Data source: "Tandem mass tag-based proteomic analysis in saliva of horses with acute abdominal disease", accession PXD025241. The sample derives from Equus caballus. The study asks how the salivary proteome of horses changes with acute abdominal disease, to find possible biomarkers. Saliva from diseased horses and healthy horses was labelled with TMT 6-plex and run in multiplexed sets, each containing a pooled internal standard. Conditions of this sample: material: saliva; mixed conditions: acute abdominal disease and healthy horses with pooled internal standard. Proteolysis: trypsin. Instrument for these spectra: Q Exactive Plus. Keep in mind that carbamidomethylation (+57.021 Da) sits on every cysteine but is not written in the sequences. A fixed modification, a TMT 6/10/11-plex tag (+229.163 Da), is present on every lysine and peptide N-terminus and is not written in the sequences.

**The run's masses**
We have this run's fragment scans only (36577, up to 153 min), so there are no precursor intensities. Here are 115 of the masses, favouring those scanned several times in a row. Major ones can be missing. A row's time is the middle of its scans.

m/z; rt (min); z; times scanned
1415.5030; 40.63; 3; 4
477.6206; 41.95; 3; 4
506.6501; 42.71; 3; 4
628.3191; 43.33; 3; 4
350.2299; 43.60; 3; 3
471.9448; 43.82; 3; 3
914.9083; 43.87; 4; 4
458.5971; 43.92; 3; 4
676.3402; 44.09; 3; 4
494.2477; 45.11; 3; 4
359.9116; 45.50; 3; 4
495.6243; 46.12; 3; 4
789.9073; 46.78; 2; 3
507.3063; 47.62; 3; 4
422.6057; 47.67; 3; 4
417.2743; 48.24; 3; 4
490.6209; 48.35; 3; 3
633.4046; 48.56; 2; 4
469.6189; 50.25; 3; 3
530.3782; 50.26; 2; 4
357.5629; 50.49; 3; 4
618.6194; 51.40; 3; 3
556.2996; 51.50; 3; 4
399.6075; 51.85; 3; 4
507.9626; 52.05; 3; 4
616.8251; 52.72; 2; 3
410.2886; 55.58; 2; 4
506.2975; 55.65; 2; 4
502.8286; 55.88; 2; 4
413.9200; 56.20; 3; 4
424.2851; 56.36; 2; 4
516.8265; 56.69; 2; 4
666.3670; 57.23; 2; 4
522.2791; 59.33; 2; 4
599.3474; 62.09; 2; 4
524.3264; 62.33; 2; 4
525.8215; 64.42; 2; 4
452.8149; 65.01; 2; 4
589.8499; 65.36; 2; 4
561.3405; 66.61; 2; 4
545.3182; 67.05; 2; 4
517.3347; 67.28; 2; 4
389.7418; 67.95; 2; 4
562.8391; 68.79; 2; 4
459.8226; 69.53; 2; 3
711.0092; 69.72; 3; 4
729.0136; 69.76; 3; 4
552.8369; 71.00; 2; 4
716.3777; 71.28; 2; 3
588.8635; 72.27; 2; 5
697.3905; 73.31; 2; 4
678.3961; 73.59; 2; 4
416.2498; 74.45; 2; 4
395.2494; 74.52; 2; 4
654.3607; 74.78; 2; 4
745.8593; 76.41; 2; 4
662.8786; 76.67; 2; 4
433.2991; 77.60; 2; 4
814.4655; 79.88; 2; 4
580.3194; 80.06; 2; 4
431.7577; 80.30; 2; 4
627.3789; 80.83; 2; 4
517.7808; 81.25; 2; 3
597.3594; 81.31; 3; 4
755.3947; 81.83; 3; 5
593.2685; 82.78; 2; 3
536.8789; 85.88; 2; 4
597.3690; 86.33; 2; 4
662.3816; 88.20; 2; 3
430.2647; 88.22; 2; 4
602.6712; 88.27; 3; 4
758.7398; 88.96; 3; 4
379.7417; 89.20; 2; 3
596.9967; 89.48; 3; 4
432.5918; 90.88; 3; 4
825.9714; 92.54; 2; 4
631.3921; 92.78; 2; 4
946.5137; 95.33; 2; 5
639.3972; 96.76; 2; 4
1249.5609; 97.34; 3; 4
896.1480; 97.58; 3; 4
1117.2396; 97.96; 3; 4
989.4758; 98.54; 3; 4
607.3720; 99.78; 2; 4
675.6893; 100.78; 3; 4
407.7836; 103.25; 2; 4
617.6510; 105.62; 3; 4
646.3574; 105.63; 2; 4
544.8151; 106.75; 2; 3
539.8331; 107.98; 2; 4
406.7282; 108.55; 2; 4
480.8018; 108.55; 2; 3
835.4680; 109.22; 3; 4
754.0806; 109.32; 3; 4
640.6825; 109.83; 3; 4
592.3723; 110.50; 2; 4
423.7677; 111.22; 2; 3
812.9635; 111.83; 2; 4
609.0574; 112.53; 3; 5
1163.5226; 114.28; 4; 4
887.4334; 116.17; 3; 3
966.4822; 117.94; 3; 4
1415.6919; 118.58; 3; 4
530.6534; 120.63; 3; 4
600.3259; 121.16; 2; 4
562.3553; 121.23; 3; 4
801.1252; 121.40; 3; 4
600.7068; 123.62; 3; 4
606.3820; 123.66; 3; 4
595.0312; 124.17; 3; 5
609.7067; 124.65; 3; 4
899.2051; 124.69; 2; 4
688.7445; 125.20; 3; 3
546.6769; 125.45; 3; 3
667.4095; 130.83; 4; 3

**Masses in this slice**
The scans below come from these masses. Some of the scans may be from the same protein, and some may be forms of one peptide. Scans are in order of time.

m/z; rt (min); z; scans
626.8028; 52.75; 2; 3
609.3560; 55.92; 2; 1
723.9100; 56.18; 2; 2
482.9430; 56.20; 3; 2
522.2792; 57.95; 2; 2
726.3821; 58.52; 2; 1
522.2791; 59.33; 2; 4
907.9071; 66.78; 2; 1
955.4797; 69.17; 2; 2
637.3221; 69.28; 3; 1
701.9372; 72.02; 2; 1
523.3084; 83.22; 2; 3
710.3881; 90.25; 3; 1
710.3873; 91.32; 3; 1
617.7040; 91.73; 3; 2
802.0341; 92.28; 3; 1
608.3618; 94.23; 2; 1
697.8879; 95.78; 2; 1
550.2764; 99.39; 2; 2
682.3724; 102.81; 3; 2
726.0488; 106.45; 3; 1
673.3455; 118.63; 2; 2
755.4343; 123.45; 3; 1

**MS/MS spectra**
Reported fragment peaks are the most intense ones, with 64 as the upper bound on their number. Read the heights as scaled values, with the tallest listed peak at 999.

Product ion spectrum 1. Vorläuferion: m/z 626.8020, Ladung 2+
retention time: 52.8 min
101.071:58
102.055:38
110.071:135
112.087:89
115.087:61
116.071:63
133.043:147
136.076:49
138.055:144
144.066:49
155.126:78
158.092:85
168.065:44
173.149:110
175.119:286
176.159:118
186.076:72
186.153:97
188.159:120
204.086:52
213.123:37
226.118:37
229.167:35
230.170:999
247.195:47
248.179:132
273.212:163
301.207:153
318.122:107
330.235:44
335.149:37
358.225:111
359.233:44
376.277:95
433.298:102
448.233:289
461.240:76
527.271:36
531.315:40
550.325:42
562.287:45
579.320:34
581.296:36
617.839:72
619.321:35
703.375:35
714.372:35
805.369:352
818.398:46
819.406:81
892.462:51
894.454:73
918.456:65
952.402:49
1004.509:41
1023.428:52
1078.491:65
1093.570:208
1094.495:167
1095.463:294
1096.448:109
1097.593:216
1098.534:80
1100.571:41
Possible sequences:
* ACTQDLCR - 99%
Assignments: 101.071 Imm-Q, 112.087 Imm-R-NH3, 133.043 Imm-C(cam), 158.092 y1-NH3, 175.119 y1, 230.170 whole tag, 273.212 a1, 301.207 b1, 318.122 y2-NH3, 335.149 y2, 448.233 y3, 461.240 b2, 562.287 b3, 805.369 b5, 918.456 b6, 952.402 y7, 1078.491 b7

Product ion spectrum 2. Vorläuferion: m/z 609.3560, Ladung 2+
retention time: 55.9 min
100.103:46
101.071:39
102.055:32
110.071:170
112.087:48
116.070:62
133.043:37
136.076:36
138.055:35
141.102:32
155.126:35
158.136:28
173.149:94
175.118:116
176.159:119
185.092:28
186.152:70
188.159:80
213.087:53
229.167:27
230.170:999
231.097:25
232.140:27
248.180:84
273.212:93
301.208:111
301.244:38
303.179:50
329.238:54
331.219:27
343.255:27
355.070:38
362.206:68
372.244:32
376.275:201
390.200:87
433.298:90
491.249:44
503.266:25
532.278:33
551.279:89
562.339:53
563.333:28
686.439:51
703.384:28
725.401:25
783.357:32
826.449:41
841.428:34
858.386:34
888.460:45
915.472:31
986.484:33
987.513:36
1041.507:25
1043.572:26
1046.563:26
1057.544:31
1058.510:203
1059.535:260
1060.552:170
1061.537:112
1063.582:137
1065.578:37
Possible sequences:
* AACPNVK - 40%
Assignments: 133.043 Imm-C(cam), 230.170 whole tag, 273.212 a1, 301.208 b1, 372.244 b2, 376.275 y1, 532.278 b3, 686.439 y4

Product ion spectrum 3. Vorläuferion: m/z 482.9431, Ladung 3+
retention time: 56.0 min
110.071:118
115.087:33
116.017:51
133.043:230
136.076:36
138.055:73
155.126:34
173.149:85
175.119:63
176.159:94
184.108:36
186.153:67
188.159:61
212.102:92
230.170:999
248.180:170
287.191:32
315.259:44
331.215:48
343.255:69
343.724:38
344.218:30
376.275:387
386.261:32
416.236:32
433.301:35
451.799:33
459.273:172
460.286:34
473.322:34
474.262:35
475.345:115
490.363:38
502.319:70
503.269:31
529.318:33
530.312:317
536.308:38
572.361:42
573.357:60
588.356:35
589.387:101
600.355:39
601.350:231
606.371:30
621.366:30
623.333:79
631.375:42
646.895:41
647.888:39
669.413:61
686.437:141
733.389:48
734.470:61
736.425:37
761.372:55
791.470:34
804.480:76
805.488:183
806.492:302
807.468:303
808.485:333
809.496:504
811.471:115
Possible sequences:
* TQAACPNVK - 99%
Assignments: 133.043 Imm-C(cam), 230.170 whole tag, 331.215 b1, 343.724 y4^2, 376.275 y1, 459.273 b2, 475.345 y2, 502.319 a3, 530.312 b3, 572.361 y3-NH3, 573.357 a4, 589.387 y3, 601.350 b4, 669.413 y4-NH3, 686.437 y4, 733.389 a5, 761.372 b5

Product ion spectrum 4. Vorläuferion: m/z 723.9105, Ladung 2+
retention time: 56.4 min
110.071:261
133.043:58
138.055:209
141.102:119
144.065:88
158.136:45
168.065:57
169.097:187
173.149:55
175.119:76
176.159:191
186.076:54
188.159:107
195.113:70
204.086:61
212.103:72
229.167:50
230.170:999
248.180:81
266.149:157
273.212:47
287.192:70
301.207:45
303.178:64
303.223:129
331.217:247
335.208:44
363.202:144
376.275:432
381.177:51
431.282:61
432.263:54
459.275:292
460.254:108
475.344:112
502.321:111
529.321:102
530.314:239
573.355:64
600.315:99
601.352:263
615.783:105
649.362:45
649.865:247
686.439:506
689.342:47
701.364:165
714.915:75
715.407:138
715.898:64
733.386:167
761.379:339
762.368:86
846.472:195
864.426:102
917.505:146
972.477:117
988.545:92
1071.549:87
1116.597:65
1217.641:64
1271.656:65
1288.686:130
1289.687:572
Same neutral mass as scan 3, in a different charge state and at about the same time. The peaks in common include scan 3's b1, b2, b3, b4, b5, y1, y2 and y4.
Possible sequences:
* TQAACPNVK - 99%
Assignments: 133.043 Imm-C(cam), 230.170 whole tag, 303.223 a1, 331.217 b1, 335.208 y4-NH3^2, 376.275 y1, 431.282 a2, 459.275 b2, 475.344 y2, 502.321 a3, 530.314 b3, 573.355 a4, 601.352 b4, 686.439 y4, 733.386 a5, 761.379 b5, 846.472 y5, 917.505 y6, 972.477 b7, 988.545 y7, 1071.549 b8, 1116.597 y8

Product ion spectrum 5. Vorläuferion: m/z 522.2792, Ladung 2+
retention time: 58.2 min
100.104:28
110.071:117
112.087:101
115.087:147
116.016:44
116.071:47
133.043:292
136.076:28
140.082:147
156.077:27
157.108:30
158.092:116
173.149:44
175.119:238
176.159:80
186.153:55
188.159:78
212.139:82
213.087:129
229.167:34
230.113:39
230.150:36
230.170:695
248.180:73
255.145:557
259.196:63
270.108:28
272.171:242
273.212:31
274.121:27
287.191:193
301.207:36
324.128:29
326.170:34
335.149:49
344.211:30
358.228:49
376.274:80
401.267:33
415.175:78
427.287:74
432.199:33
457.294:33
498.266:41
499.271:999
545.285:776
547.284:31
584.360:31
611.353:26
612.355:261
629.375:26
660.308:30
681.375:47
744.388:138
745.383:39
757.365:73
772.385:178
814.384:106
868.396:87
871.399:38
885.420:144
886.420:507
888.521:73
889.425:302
Possible sequences:
* GPDLCPR - 90%
Assignments: 112.087 Imm-R-NH3, 133.043 Imm-C(cam), 157.108 y1-H2O, 158.092 y1-NH3, 175.119 y1, 213.087 internal-PD, 230.170 whole tag, 255.145 y2-NH3, 259.196 a1, 272.171 y2, 274.121 internal-LC, 287.191 b1, 326.170 internal-PDL, 415.175 y3-NH3, 432.199 y3, 499.271 b3, 545.285 y4, 584.360 a4, 612.355 b4, 660.308 y5, 744.388 a5, 757.365 y6, 772.385 b5

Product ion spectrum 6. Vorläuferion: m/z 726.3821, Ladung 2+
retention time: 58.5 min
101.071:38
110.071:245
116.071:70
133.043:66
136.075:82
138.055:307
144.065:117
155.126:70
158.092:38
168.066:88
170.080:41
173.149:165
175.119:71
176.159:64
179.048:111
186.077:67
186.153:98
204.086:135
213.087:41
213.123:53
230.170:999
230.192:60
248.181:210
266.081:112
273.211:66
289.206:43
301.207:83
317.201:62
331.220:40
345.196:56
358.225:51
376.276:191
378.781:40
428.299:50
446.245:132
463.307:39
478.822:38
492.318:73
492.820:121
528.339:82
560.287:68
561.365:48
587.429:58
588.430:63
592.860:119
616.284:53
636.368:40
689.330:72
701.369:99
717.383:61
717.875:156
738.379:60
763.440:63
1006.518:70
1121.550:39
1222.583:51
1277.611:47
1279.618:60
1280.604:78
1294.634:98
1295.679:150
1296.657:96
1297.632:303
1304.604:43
Possible sequences:
* TDNENCLK - 50%
Assignments: 133.043 Imm-C(cam), 230.170 whole tag, 331.220 b1, 376.276 y1, 446.245 b2, 560.287 b3, 689.330 b4, 717.383 prec-H2O^2, 717.875 prec-NH3^2, 763.440 y4, 1006.518 y6, 1121.550 y7

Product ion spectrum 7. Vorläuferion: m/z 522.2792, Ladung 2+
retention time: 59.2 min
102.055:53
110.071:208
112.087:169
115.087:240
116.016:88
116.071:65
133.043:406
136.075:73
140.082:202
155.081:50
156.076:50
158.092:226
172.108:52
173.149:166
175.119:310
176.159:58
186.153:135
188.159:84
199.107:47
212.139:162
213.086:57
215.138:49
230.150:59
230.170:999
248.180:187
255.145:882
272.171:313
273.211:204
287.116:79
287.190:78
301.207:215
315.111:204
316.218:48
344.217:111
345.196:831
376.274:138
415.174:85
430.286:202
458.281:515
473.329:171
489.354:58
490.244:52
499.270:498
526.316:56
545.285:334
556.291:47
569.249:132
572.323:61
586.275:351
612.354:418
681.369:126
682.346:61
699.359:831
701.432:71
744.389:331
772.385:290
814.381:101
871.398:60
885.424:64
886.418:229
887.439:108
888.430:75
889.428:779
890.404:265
Same precursor as scan 5. Shared peaks include that scan's b1, b3, b4, b5, y1, y2 and y4.
Possible sequences:
* GPDLCPR - 95%
Assignments: 112.087 Imm-R-NH3, 133.043 Imm-C(cam), 158.092 y1-NH3, 175.119 y1, 230.170 whole tag, 255.145 y2-NH3, 272.171 y2, 287.190 b1, 415.174 y3-NH3, 499.270 b3, 545.285 y4, 612.354 b4, 744.389 a5, 772.385 b5

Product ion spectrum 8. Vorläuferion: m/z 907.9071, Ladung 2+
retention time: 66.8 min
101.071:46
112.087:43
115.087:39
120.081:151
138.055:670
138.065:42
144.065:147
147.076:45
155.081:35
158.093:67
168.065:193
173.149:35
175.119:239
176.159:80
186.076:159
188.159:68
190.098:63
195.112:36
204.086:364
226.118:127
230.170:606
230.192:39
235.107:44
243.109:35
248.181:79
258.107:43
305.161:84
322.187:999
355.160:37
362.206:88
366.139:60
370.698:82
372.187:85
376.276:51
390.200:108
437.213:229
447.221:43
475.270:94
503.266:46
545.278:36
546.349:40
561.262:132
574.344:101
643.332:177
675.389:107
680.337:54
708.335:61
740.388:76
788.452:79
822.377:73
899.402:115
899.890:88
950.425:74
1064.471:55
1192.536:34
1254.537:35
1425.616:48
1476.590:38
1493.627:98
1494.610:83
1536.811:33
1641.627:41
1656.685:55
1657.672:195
Possible sequences:
* CGNFNQNQADDFR - 99%
Assignments: 101.071 Imm-Q, 112.087 Imm-R-NH3, 120.081 Imm-F, 158.093 y1-NH3, 175.119 y1, 230.170 whole tag, 305.161 y2-NH3, 322.187 y2, 362.206 a1, 390.200 b1, 437.213 y3, 447.221 b2, 561.262 b3, 680.337 a4, 708.335 b4, 822.377 b5, 899.402 prec-NH3^2, 950.425 b6, 1064.471 b7, 1192.536 b8, 1254.537 y10, 1425.616 y12, 1476.590 b11-NH3, 1493.627 b11

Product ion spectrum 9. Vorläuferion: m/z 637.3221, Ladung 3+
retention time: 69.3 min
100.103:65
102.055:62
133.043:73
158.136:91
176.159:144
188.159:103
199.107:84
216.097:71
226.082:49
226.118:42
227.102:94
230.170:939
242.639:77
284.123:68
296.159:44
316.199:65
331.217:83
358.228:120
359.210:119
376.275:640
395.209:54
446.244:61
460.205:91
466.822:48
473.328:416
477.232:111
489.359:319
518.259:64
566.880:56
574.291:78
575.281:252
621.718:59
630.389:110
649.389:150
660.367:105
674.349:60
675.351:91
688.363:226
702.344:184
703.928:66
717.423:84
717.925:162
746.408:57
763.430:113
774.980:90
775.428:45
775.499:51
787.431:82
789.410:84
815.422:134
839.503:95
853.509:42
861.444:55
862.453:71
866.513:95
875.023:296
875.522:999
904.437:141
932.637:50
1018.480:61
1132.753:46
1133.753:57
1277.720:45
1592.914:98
Possible sequences:
* QCGLTDNENCLK - 99%
Assignments: 102.055 Imm-E, 133.043 Imm-C(cam), 230.170 whole tag, 358.228 b1, 376.275 y1, 489.359 y2, 518.259 b2, 575.281 b3, 649.389 y3, 660.367 a4, 688.363 b4, 746.408 y4-NH3, 763.430 y4, 789.410 b5, 904.437 b6, 1018.480 b7

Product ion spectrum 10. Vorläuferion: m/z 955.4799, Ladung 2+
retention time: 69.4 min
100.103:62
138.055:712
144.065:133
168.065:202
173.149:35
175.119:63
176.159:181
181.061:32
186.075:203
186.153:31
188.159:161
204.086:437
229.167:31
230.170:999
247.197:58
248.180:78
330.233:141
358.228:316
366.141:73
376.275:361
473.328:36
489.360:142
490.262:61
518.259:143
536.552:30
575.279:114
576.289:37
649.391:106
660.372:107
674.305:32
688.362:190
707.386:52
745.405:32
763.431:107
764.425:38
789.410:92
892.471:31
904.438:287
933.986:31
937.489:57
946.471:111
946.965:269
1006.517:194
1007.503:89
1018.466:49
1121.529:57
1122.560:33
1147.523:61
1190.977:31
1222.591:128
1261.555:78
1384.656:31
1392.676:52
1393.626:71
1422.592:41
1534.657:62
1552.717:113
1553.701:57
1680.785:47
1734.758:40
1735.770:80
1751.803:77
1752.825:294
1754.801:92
The same neutral mass as scan 9, in a different charge state and at about the same time. Shared peaks include that scan's b4, b5, b6, b7, y1, y2, y3 and y4.
Possible sequences:
* QCGLTDNENCLK - 99%
Assignments: 230.170 whole tag, 330.233 a1, 358.228 b1, 376.275 y1, 489.360 y2, 490.262 a2, 518.259 b2, 575.279 b3, 649.391 y3, 660.372 a4, 688.362 b4, 763.431 y4, 789.410 b5, 892.471 y5, 904.438 b6, 946.471 prec-H2O^2, 946.965 prec-NH3^2, 1006.517 y6, 1018.466 b7, 1121.529 y7, 1147.523 b8, 1222.591 y8, 1261.555 b9, 1392.676 y10, 1534.657 b11, 1552.717 y11

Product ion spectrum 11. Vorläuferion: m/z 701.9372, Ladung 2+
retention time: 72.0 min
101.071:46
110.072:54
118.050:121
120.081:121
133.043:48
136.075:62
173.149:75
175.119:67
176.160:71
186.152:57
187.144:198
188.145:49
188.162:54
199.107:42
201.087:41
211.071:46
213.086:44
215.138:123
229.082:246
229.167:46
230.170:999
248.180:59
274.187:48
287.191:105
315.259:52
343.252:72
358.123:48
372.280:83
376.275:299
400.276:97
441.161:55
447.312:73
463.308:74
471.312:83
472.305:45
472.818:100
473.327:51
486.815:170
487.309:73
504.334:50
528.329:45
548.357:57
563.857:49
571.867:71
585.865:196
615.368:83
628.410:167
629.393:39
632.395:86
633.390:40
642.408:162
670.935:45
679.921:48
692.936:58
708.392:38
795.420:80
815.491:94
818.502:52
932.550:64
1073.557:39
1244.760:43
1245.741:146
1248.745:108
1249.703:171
Possible sequences:
* GLAGSKPTIT - 99%
Assignments: 215.138 y2-H2O, 230.170 whole tag, 287.191 b1, 372.280 a2, 400.276 b2, 471.312 b3, 486.815 b6^2, 528.329 b4, 585.865 b8^2, 615.368 b5, 642.408 b9^2, 692.936 prec-H2O^2, 932.550 y7

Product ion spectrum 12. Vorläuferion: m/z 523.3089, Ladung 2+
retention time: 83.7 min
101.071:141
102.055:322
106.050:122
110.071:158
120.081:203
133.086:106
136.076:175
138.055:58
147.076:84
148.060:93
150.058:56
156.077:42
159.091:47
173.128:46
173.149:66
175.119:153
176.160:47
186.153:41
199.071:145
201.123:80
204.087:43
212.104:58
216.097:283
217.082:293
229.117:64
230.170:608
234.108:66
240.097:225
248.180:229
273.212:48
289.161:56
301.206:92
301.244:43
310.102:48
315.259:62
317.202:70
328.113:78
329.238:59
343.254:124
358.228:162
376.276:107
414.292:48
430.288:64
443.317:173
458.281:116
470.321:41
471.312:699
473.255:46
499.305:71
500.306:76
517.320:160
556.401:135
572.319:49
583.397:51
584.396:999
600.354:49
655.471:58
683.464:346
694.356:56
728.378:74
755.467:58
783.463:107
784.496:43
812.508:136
Possible sequences:
* AGLLVEQS - 99%
Assignments: 101.071 Imm-Q, 102.055 Imm-E, 106.050 y1, 201.123 internal-VE-CO, 216.097 y2-H2O, 217.082 y2-NH3, 229.117 internal-VE, 230.170 whole tag, 234.108 y2, 273.212 a1, 301.206 b1, 358.228 b2, 443.317 a3, 471.312 b3, 556.401 a4, 584.396 b4, 655.471 a5, 683.464 b5, 728.378 y7-NH3, 812.508 b6

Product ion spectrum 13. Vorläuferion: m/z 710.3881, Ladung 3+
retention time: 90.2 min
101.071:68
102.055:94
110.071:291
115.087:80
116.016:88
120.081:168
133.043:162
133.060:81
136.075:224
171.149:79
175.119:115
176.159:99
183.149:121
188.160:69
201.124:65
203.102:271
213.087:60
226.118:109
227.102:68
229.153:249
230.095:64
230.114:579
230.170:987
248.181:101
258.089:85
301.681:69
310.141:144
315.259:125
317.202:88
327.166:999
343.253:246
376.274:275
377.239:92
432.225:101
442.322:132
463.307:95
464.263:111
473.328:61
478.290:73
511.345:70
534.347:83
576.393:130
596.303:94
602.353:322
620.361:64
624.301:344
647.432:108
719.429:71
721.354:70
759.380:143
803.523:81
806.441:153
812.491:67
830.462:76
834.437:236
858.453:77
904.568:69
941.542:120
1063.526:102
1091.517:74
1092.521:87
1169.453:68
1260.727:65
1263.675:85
Possible sequences:
* LYNVHGDCSYILSK as its M+2 isotope - 55%
Assignments: 110.071 Imm-H, 133.043 Imm-C(cam), 136.075 Imm-Y, 230.170 whole tag, 315.259 a1, 343.253 b1, 376.274 y1, 463.307 y2, 576.393 y3, 602.353 b3-H2O, 620.361 b3, 719.429 b4

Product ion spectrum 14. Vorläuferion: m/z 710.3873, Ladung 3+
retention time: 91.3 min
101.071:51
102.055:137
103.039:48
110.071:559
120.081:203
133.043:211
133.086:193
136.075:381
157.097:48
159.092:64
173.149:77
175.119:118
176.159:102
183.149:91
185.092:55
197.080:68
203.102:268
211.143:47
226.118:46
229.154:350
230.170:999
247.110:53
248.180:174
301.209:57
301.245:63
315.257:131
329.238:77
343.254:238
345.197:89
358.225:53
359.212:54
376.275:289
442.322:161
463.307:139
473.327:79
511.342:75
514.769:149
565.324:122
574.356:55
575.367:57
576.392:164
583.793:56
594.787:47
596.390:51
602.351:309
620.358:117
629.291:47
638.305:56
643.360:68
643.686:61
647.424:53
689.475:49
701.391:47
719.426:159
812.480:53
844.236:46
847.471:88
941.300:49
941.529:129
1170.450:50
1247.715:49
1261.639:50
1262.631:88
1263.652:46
Possible sequences:
* LYNVHGDCSYILSK as its M+2 isotope - 99%
Assignments: 110.071 Imm-H, 133.043 Imm-C(cam), 136.075 Imm-Y, 230.170 whole tag, 315.257 a1, 343.254 b1, 376.275 y1, 463.307 y2, 514.769 b7^2, 576.392 y3, 594.787 b8^2, 602.351 b3-H2O, 620.358 b3, 629.291 b9-H2O^2, 638.305 b9^2, 689.475 y4, 719.426 b4

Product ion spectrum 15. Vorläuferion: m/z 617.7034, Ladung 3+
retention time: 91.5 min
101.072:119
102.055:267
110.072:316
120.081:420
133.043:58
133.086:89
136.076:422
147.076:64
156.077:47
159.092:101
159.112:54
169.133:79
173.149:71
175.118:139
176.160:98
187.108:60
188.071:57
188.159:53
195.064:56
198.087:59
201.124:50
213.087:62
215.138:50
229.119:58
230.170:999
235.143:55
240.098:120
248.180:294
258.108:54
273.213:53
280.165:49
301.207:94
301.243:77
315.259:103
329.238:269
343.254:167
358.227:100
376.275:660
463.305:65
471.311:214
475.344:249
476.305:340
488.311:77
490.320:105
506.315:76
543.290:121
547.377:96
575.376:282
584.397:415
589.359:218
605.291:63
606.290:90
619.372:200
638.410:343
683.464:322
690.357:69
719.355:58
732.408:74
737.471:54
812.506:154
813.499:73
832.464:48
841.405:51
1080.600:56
Relative to scan 12, this peptide measures about 805.49 Da heavier. The peaks in common include that scan's b1, b2, b3, b4, b5 and b6.
Possible sequences:
* AGLLVEQSSVYVK - 99%
Assignments: 101.072 Imm-Q, 102.055 Imm-E, 136.076 Imm-Y, 230.170 whole tag, 273.213 a1, 301.207 b1, 358.227 b2, 376.275 y1, 471.311 b3, 475.344 y2, 584.397 b4, 638.410 y3, 683.464 b5, 737.471 y4, 812.506 b6

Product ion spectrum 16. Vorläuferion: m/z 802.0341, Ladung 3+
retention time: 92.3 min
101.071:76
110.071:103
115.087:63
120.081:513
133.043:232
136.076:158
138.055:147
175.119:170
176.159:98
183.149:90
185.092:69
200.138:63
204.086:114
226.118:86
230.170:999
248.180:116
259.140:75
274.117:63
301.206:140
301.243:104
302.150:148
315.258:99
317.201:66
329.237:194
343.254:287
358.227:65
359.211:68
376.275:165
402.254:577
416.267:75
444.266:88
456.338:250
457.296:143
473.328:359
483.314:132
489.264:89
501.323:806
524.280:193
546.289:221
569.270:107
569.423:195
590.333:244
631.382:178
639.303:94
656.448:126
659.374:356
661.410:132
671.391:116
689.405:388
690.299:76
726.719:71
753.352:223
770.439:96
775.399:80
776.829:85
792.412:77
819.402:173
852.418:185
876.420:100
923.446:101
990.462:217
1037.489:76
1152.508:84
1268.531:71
Possible sequences:
* VCGLCGNFDDNAVNDFTTR - 99%
Assignments: 120.081 Imm-F, 133.043 Imm-C(cam), 175.119 y1, 230.170 whole tag, 259.140 y2-NH3, 301.243 a1, 329.237 b1, 359.211 y3-H2O, 489.264 b2, 524.280 y4, 546.289 b3, 639.303 y5, 659.374 b4, 753.352 y6, 819.402 b5, 852.418 y7, 876.420 b6, 923.446 y8, 990.462 b7, 1037.489 y9, 1152.508 y10

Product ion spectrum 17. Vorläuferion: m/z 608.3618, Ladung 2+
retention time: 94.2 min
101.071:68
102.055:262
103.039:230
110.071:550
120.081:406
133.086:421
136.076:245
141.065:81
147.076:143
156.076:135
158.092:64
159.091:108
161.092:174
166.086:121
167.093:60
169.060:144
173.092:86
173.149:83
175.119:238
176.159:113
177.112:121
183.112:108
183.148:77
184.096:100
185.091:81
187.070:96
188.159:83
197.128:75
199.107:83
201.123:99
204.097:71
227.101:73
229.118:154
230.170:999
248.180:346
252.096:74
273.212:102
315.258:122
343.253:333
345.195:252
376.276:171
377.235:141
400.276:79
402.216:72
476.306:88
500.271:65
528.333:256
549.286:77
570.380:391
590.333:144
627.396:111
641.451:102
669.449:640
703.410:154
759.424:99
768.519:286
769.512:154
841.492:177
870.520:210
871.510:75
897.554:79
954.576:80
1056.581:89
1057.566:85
Possible sequences:
* ILGGVVEGTAA - 99%
Assignments: 102.055 Imm-E, 161.092 y2, 230.170 whole tag, 315.258 a1, 343.253 b1, 570.380 b4, 641.451 a5, 669.449 b5, 768.519 b6, 897.554 b7, 954.576 b8

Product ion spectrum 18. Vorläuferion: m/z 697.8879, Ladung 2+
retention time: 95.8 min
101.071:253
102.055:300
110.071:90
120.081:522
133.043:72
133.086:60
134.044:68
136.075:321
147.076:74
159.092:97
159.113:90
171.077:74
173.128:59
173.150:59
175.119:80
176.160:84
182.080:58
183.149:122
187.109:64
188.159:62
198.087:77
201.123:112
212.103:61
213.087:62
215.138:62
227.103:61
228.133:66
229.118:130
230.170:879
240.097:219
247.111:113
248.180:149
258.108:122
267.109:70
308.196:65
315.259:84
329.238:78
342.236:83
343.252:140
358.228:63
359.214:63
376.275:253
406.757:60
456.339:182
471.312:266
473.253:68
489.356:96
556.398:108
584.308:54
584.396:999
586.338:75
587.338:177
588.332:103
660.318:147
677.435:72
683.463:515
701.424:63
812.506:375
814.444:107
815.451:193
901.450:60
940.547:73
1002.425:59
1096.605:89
Relative to scan 12, the neutral mass is about 349.16 Da heavier. Recurring here: that scan's b2, b3, b4, b5 and b6.
Possible sequences:
* AGLLVEQSSVY - 99%
Assignments: 101.071 Imm-Q, 102.055 Imm-E, 136.075 Imm-Y, 182.080 y1, 230.170 whole tag, 358.228 b2, 471.312 b3, 556.398 a4, 584.396 b4, 683.463 b5, 812.506 b6

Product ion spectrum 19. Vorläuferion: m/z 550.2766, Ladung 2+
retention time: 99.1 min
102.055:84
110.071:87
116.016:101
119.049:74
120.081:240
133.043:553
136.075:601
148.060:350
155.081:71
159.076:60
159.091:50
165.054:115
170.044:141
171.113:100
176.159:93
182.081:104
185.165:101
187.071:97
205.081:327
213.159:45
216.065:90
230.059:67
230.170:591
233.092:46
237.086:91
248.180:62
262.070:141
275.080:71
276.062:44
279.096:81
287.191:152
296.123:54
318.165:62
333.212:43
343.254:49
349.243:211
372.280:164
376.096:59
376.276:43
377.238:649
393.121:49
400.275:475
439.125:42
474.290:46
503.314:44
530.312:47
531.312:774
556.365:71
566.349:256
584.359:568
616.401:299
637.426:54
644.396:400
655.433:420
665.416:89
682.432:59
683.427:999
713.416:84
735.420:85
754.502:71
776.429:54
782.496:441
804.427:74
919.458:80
Possible sequences:
* FPGLCNY - 98%
Assignments: 120.081 Imm-F, 133.043 Imm-C(cam), 136.075 Imm-Y, 182.081 y1, 230.170 whole tag, 279.096 y2-NH3, 296.123 y2, 349.243 a1, 377.238 b1, 439.125 y3-NH3, 474.290 b2, 503.314 a3, 531.312 b3, 616.401 a4, 644.396 b4, 776.429 a5, 804.427 b5

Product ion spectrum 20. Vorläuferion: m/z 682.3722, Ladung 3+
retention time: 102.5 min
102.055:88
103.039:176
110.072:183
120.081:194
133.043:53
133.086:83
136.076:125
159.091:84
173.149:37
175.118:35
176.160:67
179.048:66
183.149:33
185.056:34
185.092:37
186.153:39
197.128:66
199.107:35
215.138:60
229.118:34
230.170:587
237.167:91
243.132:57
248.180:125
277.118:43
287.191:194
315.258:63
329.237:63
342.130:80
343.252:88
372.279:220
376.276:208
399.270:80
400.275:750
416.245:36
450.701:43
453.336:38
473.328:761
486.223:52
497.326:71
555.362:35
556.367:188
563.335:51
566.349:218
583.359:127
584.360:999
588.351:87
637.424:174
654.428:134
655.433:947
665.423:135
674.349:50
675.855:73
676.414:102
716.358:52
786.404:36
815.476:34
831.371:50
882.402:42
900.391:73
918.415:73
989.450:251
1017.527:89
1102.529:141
Possible sequences:
* WNGEDSALLELDPK - 99%
Assignments: 102.055 Imm-E, 159.091 Imm-W, 230.170 whole tag, 237.167 y2^2, 376.276 y1, 416.245 b1, 473.328 y2, 588.351 y3, 716.358 b4, 831.371 b5, 900.391 b6-H2O, 918.415 b6, 989.450 b7, 1102.529 b8

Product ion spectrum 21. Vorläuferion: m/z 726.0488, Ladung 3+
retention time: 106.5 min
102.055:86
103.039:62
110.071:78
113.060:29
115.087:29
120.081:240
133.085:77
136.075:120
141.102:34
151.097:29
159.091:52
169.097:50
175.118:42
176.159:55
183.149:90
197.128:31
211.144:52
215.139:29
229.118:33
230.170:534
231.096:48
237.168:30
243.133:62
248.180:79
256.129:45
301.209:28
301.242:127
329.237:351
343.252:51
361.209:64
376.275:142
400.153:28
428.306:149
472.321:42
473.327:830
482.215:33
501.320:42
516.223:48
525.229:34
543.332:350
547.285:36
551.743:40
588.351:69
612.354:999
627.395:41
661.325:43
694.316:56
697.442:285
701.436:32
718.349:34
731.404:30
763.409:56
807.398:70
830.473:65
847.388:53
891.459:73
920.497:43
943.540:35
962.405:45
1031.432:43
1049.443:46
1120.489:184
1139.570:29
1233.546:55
Relative to scan 20, the neutral mass is about 131.03 Da heavier. The peaks in common include that scan's y1, y2, y2^2 and y3. Moved by the same mass: scan 20's b1 to 547.285 (b2 here), b4 to 847.388 (b5 here), b5 to 962.405 (b6 here), b6 to 1049.443 (b7 here), b7 to 1120.489 (b8 here).
Possible sequences:
* MWNGEDSALLELDPK - 99%
Assignments: 102.055 Imm-E, 159.091 Imm-W, 230.170 whole tag, 237.168 y2^2, 361.209 b1, 376.275 y1, 473.327 y2, 547.285 b2, 588.351 y3, 661.325 b3, 701.436 y4, 718.349 b4, 830.473 y5, 847.388 b5, 962.405 b6, 1031.432 b7-H2O, 1049.443 b7, 1120.489 b8, 1233.546 b9

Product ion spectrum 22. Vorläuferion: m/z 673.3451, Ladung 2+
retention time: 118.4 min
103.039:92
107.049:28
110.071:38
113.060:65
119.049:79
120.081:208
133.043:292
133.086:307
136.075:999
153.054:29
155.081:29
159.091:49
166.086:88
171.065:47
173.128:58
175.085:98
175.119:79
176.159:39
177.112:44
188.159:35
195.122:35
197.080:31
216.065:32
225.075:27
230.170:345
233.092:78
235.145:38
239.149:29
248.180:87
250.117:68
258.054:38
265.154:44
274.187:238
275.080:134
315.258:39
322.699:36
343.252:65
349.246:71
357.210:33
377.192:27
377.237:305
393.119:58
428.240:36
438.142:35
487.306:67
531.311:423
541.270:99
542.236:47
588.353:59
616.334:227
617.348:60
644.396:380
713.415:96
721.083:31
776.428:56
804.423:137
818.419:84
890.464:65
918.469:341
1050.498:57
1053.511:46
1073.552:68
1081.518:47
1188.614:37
Relative to scan 19, the neutral mass is about 246.14 Da heavier. Shared peaks include that scan's b1, b3, b4 and b5.
Possible sequences:
* FPGLCNYVF - 99%
Assignments: 120.081 Imm-F, 133.043 Imm-C(cam), 136.075 Imm-Y, 155.081 internal-PG, 166.086 y1, 230.170 whole tag, 265.154 y2, 275.080 internal-CN, 349.246 a1, 377.237 b1, 438.142 internal-CNY, 531.311 b3, 542.236 internal-PGLCN, 644.396 b4, 776.428 a5, 804.423 b5, 918.469 b6

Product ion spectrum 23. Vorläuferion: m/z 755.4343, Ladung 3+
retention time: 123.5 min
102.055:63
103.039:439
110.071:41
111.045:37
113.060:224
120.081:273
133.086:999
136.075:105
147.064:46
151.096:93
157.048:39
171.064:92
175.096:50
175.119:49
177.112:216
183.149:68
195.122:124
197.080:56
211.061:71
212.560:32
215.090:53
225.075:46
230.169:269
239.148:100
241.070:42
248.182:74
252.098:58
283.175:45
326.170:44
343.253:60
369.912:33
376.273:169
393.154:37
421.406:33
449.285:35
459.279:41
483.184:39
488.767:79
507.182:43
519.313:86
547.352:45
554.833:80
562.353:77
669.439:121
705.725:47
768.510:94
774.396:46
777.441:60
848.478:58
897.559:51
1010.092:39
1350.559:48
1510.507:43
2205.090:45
Possible sequences:
* ILGGVVEGTAAAFANTWK as its M+1 isotope - 90%
Assignments: 102.055 Imm-E, 120.081 Imm-F, 230.169 whole tag, 343.253 b1, 376.273 y1, 562.353 y2, 669.439 b5, 768.510 b6, 777.441 y4, 848.478 y5, 897.559 b7

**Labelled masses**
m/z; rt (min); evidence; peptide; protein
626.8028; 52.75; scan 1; ACTQDLCR; VWFD domain-containing protein (A0A3Q2HF40)
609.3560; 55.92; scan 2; AACPNVK (only a guess); VWFD domain-containing protein (A0A3Q2HF40), if the peptide is right
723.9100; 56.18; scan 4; TQAACPNVK; VWFD domain-containing protein (A0A3Q2HF40)
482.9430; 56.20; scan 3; TQAACPNVK; VWFD domain-containing protein (A0A3Q2HF40)
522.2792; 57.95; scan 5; GPDLCPR; VWFD domain-containing protein (A0A3Q2HF40)
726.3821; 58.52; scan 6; TDNENCLK (uncertain); VWFD domain-containing protein (A0A3Q2HF40), if the peptide is right
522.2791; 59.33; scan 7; GPDLCPR; VWFD domain-containing protein (A0A3Q2HF40)
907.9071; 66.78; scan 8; CGNFNQNQADDFR; VWFD domain-containing protein (A0A3Q2HF40)
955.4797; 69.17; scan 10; QCGLTDNENCLK; VWFD domain-containing protein (A0A3Q2HF40)
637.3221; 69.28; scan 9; QCGLTDNENCLK; VWFD domain-containing protein (A0A3Q2HF40)
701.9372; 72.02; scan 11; GLAGSKPTIT; VWFD domain-containing protein (A0A3Q2HF40)
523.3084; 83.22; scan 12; AGLLVEQS; VWFD domain-containing protein (A0A3Q2HF40)
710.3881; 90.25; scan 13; LYNVHGDCSYILSK as its M+2 isotope (uncertain); VWFD domain-containing protein (A0A3Q2HF40), if the peptide is right
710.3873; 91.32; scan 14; LYNVHGDCSYILSK as its M+2 isotope; VWFD domain-containing protein (A0A3Q2HF40)
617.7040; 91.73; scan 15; AGLLVEQSSVYVK; VWFD domain-containing protein (A0A3Q2HF40)
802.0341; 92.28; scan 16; VCGLCGNFDDNAVNDFTTR; a variant or close relative of VWFD domain-containing protein (A0A3Q2HF40)
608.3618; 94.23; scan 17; ILGGVVEGTAA; VWFD domain-containing protein (A0A3Q2HF40)
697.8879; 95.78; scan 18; AGLLVEQSSVY; VWFD domain-containing protein (A0A3Q2HF40)
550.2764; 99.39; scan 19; FPGLCNY; VWFD domain-containing protein (A0A3Q2HF40)
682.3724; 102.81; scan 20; WNGEDSALLELDPK; VWFD domain-containing protein (A0A3Q2HF40)
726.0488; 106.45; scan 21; MWNGEDSALLELDPK; VWFD domain-containing protein (A0A3Q2HF40)
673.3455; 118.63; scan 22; FPGLCNYVF; VWFD domain-containing protein (A0A3Q2HF40)
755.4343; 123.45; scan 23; ILGGVVEGTAAAFANTWK as its M+1 isotope; VWFD domain-containing protein (A0A3Q2HF40)

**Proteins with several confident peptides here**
- Scans 1, 3, 4, 5, 7, 8, 9, 10, 11, 12, 14, 15, 16, 17, 18, 19, 20, 21, 22 and 23: 17 peptides of VWFD domain-containing protein (A0A3Q2HF40) or of its close relatives. Scans 2, 6 and 13 may belong here too.